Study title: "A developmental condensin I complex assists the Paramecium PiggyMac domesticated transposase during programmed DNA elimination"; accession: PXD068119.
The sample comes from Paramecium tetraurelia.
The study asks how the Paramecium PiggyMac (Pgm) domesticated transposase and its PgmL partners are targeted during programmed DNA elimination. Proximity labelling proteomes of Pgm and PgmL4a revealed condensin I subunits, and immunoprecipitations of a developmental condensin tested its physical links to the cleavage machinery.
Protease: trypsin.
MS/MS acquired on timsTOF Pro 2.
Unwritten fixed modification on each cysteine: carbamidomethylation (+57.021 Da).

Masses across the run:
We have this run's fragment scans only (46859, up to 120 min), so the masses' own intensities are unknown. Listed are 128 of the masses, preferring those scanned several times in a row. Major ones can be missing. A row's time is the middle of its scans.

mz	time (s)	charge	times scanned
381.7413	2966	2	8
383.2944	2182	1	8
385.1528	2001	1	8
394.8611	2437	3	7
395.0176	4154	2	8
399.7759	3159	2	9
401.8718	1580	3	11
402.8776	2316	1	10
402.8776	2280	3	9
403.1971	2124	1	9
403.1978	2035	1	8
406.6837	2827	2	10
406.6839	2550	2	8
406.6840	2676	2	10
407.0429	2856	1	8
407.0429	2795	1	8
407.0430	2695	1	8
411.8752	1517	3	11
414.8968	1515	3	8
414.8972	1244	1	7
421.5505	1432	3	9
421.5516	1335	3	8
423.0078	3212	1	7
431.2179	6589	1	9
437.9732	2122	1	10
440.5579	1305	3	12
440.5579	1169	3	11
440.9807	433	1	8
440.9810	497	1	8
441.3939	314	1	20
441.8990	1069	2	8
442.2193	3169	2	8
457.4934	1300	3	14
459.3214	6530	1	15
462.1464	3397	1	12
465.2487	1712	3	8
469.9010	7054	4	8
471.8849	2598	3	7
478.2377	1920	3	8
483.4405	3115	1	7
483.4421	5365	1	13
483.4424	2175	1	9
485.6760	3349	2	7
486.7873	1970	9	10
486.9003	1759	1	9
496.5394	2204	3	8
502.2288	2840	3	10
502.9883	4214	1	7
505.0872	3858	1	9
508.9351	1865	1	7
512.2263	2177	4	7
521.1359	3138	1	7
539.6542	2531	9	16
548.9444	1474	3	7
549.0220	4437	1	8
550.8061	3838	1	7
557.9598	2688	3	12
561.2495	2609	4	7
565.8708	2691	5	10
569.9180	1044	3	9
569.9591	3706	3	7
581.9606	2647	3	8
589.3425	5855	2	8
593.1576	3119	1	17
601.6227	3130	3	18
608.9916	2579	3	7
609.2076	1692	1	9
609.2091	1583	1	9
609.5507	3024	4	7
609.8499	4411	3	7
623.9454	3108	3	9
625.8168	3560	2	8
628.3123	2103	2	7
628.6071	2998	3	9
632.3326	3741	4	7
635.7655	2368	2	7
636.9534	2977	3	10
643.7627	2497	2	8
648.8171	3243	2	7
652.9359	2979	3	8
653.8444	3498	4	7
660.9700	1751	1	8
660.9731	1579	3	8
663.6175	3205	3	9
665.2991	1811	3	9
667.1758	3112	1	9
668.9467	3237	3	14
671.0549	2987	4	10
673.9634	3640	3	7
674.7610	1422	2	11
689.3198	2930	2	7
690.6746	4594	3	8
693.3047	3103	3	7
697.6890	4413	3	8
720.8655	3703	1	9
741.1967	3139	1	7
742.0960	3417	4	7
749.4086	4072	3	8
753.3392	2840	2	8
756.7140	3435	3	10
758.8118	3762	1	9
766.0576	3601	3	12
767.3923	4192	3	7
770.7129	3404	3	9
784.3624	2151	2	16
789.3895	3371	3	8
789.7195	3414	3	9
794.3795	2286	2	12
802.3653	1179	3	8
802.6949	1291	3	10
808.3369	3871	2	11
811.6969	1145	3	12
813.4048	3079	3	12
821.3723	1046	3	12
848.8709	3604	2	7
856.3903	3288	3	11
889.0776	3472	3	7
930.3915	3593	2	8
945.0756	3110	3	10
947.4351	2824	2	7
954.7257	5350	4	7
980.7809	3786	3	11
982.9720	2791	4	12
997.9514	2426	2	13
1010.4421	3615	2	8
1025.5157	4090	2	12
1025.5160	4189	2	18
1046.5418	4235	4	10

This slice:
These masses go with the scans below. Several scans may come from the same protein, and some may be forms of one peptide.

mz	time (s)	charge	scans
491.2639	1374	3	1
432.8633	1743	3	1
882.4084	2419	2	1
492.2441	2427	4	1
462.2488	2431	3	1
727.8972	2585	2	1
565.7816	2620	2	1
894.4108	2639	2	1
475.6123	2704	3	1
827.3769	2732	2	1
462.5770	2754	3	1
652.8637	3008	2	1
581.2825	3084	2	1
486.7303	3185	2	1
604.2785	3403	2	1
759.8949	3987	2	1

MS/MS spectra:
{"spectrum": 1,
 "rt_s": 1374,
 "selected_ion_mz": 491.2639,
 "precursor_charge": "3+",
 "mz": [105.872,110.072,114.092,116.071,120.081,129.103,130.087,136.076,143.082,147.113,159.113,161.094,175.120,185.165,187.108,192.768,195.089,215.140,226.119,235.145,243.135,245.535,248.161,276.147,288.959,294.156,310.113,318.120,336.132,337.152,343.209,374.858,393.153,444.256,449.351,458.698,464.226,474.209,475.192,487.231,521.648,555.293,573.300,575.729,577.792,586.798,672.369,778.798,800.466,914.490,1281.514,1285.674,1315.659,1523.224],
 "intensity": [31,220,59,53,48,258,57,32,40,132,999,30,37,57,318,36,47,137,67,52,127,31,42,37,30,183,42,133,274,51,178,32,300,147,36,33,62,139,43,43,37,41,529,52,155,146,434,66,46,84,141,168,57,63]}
Best match: SVIEENKVETPAR - 99%
From: a variant or close relative of 60S acidic ribosomal protein P0 (GSPATT00037919001, A0CFB3)
Assignments: y1 (175.12), y3 (343.21), y4 (444.26), y5 (573.30), y6 (672.37), y7 (800.47), y10^2 (586.80), y11 (1285.67), b2 (187.11), y5-H2O (555.29), y10-H2O^2 (577.79), a2 (159.11), int. IE-CO (215.14), int. IE (243.14)

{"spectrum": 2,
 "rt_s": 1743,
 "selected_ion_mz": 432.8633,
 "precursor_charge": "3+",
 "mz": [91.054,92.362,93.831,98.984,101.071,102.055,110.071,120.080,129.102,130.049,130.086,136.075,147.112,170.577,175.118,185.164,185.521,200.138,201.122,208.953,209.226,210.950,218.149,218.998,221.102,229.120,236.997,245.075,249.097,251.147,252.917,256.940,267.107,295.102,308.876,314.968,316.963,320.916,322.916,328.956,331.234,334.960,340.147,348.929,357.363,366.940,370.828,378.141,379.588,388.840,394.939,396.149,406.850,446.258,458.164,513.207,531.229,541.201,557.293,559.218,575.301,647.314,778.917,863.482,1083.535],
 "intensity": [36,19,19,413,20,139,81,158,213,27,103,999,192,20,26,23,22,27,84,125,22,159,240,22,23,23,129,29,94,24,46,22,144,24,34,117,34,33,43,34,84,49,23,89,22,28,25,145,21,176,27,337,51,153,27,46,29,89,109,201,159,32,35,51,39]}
Best match: EHEYYEDLAK - 99%
From: 60S acidic ribosomal protein P0 (GSPATT00037919001, A0CFB3)
Assignments: y1 (147.11), y2 (218.15), y3 (331.23), y4 (446.26), y5 (575.30), b2 (267.11), b3 (396.15), b4 (559.22), y1-H2O (129.10), y1-NH3 (130.09), y2-H2O (200.14), y2-NH3 (201.12), y5-H2O (557.29), b2-H2O (249.10), b3-H2O (378.14), b4-H2O (541.20), a1 (102.06), int. DL (229.12), int. ED (245.08), immonium H (110.07), immonium Y (136.08)

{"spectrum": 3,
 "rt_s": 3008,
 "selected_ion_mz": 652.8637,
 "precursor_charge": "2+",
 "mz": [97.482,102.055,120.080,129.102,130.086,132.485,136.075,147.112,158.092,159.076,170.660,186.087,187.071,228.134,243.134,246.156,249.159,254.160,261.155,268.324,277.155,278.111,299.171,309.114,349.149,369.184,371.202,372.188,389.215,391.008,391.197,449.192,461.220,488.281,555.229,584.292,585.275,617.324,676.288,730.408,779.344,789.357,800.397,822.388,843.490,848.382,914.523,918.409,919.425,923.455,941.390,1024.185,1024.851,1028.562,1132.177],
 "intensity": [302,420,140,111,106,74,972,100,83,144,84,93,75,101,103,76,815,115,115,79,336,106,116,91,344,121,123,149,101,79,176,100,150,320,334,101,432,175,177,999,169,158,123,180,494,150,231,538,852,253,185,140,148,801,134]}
Best match: LYNAILEVQNK - 99%
From: FACT complex subunit (GSPATT00028498001, A0BFZ6)
Assignments: y1 (147.11), y2 (261.16), y3 (389.22), y4 (488.28), y5 (617.32), y6 (730.41), y7 (843.49), y8 (914.52), y9 (1028.56), b2 (277.16), b3 (391.20), y1-H2O (129.10), y1-NH3 (130.09), y3-H2O (371.20), y3-NH3 (372.19), a2 (249.16), int. NA-CO (158.09), int. NA (186.09), int. VQ (228.13), int. LE (243.13), int. YN (278.11), int. NAI (299.17), int. YNA (349.15), immonium E (102.06), immonium Y (136.08)

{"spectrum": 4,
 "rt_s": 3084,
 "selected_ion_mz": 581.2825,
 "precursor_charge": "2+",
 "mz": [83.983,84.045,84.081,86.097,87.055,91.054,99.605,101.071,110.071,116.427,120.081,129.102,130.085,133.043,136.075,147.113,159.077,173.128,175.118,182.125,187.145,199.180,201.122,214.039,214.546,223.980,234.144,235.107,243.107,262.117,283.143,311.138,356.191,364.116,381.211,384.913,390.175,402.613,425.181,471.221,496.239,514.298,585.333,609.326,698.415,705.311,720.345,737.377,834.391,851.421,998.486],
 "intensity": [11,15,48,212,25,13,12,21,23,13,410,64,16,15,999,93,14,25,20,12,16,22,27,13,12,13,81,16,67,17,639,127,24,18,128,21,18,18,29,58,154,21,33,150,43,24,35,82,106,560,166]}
Best match: YFNQLDFSK - 99%
From: EGF-like domain-containing protein (GSPATT00008532001, A0CMN6)
Assignments: y1 (147.11), y2 (234.14), y3 (381.21), y4 (496.24), y5 (609.33), y6 (737.38), y7 (851.42), y8 (998.49), b2 (311.14), b3 (425.18), y1-H2O (129.10), y1-NH3 (130.09), y6-NH3 (720.35), y7-NH3 (834.39), a2 (283.14), int. FS (235.11), int. NQ (243.11), int. FN (262.12), int. NQL (356.19), int. FNQ (390.18), int. NQLD (471.22), immonium Q-NH3 (84.05), immonium K-NH3 (84.08), immonium L/I (86.10), immonium N (87.06), immonium Q (101.07), immonium F (120.08), immonium Y (136.08)

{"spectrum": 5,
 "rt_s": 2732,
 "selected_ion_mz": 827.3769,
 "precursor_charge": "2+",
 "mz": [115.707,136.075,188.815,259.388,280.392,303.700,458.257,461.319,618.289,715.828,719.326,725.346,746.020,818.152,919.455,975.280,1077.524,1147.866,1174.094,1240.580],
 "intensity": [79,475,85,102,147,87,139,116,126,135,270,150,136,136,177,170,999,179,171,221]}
Best match: YSYYSATVTCPDVK - 90%
From: EGF-like domain-containing protein (GSPATT00008532001, A0CMN6)
Assignments: y4 (458.26), y5 (618.29), y6 (719.33), y8 (919.46), y10 (1077.52), y11 (1240.58), immonium Y (136.08)

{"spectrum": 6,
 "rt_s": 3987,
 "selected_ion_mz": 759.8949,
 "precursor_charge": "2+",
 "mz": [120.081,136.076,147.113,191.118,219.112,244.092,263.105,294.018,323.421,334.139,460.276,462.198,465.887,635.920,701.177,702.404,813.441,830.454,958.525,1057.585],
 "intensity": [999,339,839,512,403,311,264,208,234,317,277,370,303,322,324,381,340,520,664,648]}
Best match: AFDQVQQELEAIK - 99%
From: Isopenicillin N synthase-like Fe(2+) 2OG dioxygenase domain-containing protein (GSPATT00026154001, A0EEU0)
Assignments: y1 (147.11), y4 (460.28), y6 (702.40), y7 (830.45), y8 (958.53), y9 (1057.59), b2 (219.11), b3 (334.14), b4 (462.20), y7-NH3 (813.44), a2 (191.12), int. DQ (244.09), int. FD (263.11), immonium F (120.08)

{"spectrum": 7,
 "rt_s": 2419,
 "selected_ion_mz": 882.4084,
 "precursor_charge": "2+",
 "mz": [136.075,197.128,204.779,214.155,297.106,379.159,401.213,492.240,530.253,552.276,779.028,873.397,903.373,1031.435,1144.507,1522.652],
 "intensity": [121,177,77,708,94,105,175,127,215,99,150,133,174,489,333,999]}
Best match: QISYQLQEEDEPER - 99%
From: FACT complex subunit (GSPATT00028498001, A0BFZ6)
Assignments: y3 (401.21), y4 (530.25), y7 (903.37), y8 (1031.44), y9 (1144.51), y12 (1522.65), b4 (492.24), a2 (214.16), parent-H2O^2 (873.40), int. SYQ (379.16), immonium Y (136.08)

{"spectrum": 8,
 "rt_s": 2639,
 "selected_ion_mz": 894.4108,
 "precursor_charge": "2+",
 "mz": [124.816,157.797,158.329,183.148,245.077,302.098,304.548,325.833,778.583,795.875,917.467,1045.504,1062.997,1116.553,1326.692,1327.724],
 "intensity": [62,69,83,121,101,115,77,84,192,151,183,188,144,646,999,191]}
Best match: DEGCPIAQGQCVQGLR - 90%
From: EGF-like domain-containing protein (GSPATT00008532001, A0CMN6)
Assignments: y8 (917.47), y9 (1045.50), y10 (1116.55), y12 (1326.69), b2 (245.08), b3 (302.10)

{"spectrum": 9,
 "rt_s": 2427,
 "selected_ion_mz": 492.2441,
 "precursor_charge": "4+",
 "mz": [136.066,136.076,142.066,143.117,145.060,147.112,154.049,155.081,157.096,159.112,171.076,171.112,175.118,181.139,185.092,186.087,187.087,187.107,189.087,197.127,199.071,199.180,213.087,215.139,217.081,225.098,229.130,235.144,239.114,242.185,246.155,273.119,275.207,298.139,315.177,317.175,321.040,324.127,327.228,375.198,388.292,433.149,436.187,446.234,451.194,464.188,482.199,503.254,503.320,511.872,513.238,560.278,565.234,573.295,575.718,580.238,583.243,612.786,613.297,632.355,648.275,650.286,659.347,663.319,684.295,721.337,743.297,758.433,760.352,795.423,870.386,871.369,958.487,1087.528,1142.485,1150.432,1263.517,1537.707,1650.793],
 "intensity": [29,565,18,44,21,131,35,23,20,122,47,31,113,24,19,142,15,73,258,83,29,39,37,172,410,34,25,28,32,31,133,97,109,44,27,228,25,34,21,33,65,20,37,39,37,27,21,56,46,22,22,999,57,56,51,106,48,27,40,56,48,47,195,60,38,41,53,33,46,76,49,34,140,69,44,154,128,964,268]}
Best match: VSELPDTHEYYEDLKK - 90%
From: a variant or close relative of 60S acidic ribosomal protein P0 (GSPATT00037919001, A0CFB3)
Assignments: y1 (147.11), y2 (275.21), y3 (388.29), y4 (503.32), y5 (632.36), y6 (795.42), y7 (958.49), y8 (1087.53), y10^2 (663.32), y12 (1537.71), y12^3 (513.24), y13 (1650.79), b2 (187.11), y12-H2O^2 (760.35), b3-H2O (298.14), a2 (159.11), int. PDTH (451.19), int. PDTHE (580.24), int. PDTHEY (743.30), immonium Y (136.08)

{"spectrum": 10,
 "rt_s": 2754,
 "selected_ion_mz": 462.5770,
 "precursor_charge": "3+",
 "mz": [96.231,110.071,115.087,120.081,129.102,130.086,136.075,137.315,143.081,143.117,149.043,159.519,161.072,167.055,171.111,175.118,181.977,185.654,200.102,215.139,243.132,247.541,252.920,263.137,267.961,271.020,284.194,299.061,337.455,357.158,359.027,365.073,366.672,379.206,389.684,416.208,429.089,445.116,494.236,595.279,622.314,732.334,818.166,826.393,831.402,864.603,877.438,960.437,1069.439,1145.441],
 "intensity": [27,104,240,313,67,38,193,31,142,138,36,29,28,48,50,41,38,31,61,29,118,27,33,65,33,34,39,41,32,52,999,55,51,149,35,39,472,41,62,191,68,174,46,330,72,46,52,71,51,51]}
Best match: AAGILEVHTN[Deamidated]GFR - 99%
From: FACT complex subunit (GSPATT00028498001, A0BFZ6)
Assignments: y1 (175.12), y3 (379.21), y4 (494.24), y5 (595.28), y6 (732.33), y6^2 (366.67), y7 (831.40), y7^2 (416.21), y8 (960.44), y11^2 (622.31), b2 (143.08), b3 (200.10), a2 (115.09), int. GIL (284.19), immonium H (110.07), immonium F (120.08)

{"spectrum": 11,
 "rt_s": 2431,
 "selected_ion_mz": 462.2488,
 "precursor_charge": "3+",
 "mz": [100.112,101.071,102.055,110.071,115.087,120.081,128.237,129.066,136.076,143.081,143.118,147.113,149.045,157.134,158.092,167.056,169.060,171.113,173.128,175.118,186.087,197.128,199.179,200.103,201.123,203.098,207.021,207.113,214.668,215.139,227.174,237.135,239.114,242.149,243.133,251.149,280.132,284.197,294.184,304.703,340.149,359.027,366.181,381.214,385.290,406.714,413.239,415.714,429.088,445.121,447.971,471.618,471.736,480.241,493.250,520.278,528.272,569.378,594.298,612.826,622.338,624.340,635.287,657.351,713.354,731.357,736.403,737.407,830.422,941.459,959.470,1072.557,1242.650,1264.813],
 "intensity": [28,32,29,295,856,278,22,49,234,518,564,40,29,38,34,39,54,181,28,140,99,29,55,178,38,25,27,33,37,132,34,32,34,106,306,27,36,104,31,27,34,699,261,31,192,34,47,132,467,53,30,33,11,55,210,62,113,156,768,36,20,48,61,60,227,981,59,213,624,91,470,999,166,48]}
Compared with scan 10, this peptide measures about 0.98 Da lighter. Recurring here: scan 10's b2, b3 and y1. Shifted by that mass, divided by the ion's charge: that scan's y4 to 493.25, y5 to 594.30, y6 to 731.36, y6^2 to 366.18, y7 to 830.42.
Best match: AAGILEVHTNGFR - 99%
From: FACT complex subunit (GSPATT00028498001, A0BFZ6)
Assignments: y1 (175.12), y4 (493.25), y5 (594.30), y6 (731.36), y6^2 (366.18), y7 (830.42), y7^2 (415.71), y8 (959.47), y8^2 (480.24), y9 (1072.56), y11 (1242.65), y12^2 (657.35), b2 (143.08), b3 (200.10), y1-NH3 (158.09), y6-H2O (713.35), y7-H2O^2 (406.71), y8-H2O (941.46), y9-NH3^2 (528.27), y11-H2O^2 (612.83), a2 (115.09), int. AG-CO (101.07), int. AG (129.07), int. GI-CO (143.12), int. GI (171.11), int. IL-CO (199.18), int. LE-CO (215.14), int. IL (227.17), int. VH (237.14), int. HT (239.11), int. AGI (242.15), int. LE (243.13), int. GIL (284.20), int. GILE (413.24), immonium E (102.06), immonium H (110.07), immonium F (120.08)

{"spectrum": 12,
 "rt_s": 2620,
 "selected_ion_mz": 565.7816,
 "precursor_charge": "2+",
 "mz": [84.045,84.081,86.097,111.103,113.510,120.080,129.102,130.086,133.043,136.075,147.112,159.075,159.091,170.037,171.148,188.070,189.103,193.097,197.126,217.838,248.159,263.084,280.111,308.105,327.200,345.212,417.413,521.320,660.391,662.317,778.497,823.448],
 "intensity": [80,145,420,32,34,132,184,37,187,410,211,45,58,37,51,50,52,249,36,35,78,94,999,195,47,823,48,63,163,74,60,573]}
Best match: CFYTTLPTK - 99%
From: EGF-like domain-containing protein (GSPATT00008532001, A0CMN6)
Assignments: y1 (147.11), y2 (248.16), y3 (345.21), y6 (660.39), y7 (823.45), b2 (308.11), y1-H2O (129.10), y1-NH3 (130.09), y3-H2O (327.20), a1 (133.04), a2 (280.11), immonium K-NH3 (84.08), immonium L/I (86.10), immonium F (120.08), immonium Y (136.08)

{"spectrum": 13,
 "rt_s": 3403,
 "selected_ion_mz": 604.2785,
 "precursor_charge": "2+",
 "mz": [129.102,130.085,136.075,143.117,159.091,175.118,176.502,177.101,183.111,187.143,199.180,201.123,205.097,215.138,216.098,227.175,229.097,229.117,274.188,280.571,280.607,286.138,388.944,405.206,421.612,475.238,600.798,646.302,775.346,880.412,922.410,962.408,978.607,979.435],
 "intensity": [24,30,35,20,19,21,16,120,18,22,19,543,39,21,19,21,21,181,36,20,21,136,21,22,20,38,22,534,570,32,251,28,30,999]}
Best match: DLGFEGNWNR - 99%
From: FACT complex subunit (GSPATT00028498001, A0BFZ6)
Assignments: y1 (175.12), y3 (475.24), y5 (646.30), y6 (775.35), y7 (922.41), y8 (979.44), b2 (229.12), b3 (286.14), y8-NH3 (962.41), a2 (201.12), int. GF-CO (177.10), int. GF (205.10), immonium W (159.09)

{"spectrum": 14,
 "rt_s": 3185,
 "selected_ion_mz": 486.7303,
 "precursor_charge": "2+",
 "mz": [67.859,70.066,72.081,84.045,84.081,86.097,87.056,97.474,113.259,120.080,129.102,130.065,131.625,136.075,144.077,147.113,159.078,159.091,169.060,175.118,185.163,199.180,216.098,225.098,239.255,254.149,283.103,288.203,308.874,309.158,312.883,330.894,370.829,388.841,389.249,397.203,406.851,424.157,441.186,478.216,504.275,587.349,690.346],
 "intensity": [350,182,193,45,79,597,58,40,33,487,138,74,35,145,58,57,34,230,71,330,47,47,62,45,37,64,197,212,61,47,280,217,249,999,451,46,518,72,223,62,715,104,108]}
Best match: [Gln->pyro-Glu]-QGNWDTIR - 99%
From: EGF-like domain-containing protein (GSPATT00008532001, A0CMN6)
Assignments: y1 (175.12), y2 (288.20), y3 (389.25), y4 (504.28), b2 (169.06), b3 (283.10), a1 (84.05), parent-NH3^2 (478.22), immonium L/I (86.10), immonium N (87.06), immonium W (159.09)

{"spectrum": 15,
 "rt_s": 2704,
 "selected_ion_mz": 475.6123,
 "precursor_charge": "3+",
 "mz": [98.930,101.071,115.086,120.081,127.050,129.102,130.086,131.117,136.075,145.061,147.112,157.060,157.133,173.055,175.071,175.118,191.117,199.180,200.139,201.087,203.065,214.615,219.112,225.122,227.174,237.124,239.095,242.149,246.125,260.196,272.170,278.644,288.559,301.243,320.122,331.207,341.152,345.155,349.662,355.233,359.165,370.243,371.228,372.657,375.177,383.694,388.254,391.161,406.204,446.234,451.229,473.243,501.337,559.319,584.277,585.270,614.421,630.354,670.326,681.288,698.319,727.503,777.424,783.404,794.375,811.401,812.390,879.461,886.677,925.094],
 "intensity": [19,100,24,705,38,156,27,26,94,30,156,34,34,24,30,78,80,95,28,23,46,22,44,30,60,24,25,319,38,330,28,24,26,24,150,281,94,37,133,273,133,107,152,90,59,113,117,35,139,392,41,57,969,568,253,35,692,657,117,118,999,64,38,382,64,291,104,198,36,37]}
Best match: SDRPQNLILQIK - 99%
From: FACT complex subunit (GSPATT00028498001, A0BFZ6)
Assignments: y1 (147.11), y2 (260.20), y3 (388.25), y4 (501.34), y5 (614.42), y6 (727.50), b2 (203.07), b3 (359.17), b5 (584.28), b6 (698.32), b6^2 (349.66), b7 (811.40), b7^2 (406.20), y1-H2O (129.10), y1-NH3 (130.09), y3-H2O (370.24), y3-NH3 (371.23), b3-H2O (341.15), b6-NH3 (681.29), b7-NH3 (794.38), a2 (175.07), a6 (670.33), a7 (783.40), int. LI-CO (199.18), int. LI (227.17), int. LQ (242.15), int. ILQ (355.23), immonium Q (101.07)
Likely co-fragmented peptide: GDFAIDVGR/2 at m/z 475.24, with b2 (173.06), y1 (175.12), b3 (320.12), y3 (331.21), b4 (391.16), y4 (446.23), y5 (559.32), y6 (630.35), y7 (777.42)

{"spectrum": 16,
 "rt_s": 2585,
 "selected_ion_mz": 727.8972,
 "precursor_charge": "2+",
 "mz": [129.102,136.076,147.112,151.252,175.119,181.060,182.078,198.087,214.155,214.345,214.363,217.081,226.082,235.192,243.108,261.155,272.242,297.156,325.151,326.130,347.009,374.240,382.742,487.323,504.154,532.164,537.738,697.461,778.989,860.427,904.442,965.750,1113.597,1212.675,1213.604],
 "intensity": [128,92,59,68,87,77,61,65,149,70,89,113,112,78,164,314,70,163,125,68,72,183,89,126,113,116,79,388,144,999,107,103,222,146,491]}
Best match: QNVGETEPLIINK - 99%
From: FACT complex subunit (GSPATT00028498001, A0BFZ6)
Assignments: y1 (147.11), y2 (261.16), y3 (374.24), y4 (487.32), y6 (697.46), y10 (1113.60), y11 (1212.68), b2 (243.11), y1-H2O (129.10), b2-NH3 (226.08), b3-NH3 (325.15)

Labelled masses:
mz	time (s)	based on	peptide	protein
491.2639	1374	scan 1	SVIEENKVETPAR	a variant or close relative of 60S acidic ribosomal protein P0 (A0CFB3)
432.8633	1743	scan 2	EHEYYEDLAK	60S acidic ribosomal protein P0 (A0CFB3)
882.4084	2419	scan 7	QISYQLQEEDEPER	FACT complex subunit (A0BFZ6)
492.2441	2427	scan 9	VSELPDTHEYYEDLKK	a variant or close relative of 60S acidic ribosomal protein P0 (A0CFB3)
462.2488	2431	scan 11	AAGILEVHTNGFR	FACT complex subunit (A0BFZ6)
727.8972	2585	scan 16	QNVGETEPLIINK	FACT complex subunit (A0BFZ6)
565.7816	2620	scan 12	CFYTTLPTK	EGF-like domain-containing protein (A0CMN6)
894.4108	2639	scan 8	DEGCPIAQGQCVQGLR	EGF-like domain-containing protein (A0CMN6)
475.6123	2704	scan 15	SDRPQNLILQIK	FACT complex subunit (A0BFZ6)
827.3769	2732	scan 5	YSYYSATVTCPDVK	EGF-like domain-containing protein (A0CMN6)
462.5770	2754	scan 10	AAGILEVHTN[Deamidated]GFR	FACT complex subunit (A0BFZ6)
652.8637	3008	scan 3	LYNAILEVQNK	FACT complex subunit (A0BFZ6)
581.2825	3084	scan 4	YFNQLDFSK	EGF-like domain-containing protein (A0CMN6)
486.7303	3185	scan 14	[Gln->pyro-Glu]-QGNWDTIR	EGF-like domain-containing protein (A0CMN6)
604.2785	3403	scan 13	DLGFEGNWNR	FACT complex subunit (A0BFZ6)
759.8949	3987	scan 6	AFDQVQQELEAIK	Isopenicillin N synthase-like Fe(2+) 2OG dioxygenase domain-containing protein (A0EEU0)

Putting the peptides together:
- Scans 1, 2 and 9: 3 peptides of 60S acidic ribosomal protein P0 (GSPATT00037919001, A0CFB3) or of its close relatives.
- Scans 3, 7, 10, 11, 13, 15 and 16: 6 peptides of FACT complex subunit (GSPATT00028498001, A0BFZ6). These scans cover residues 283-293, 408-421, 573-584, 601-613, 634-646 and 764-773 of its 1014 residues.
- Scans 4, 5, 8, 12 and 14: 5 peptides of EGF-like domain-containing protein (GSPATT00008532001, A0CMN6). These scans cover residues 102-109, 215-223, 363-378, 442-450 and 485-498 of its 537 residues.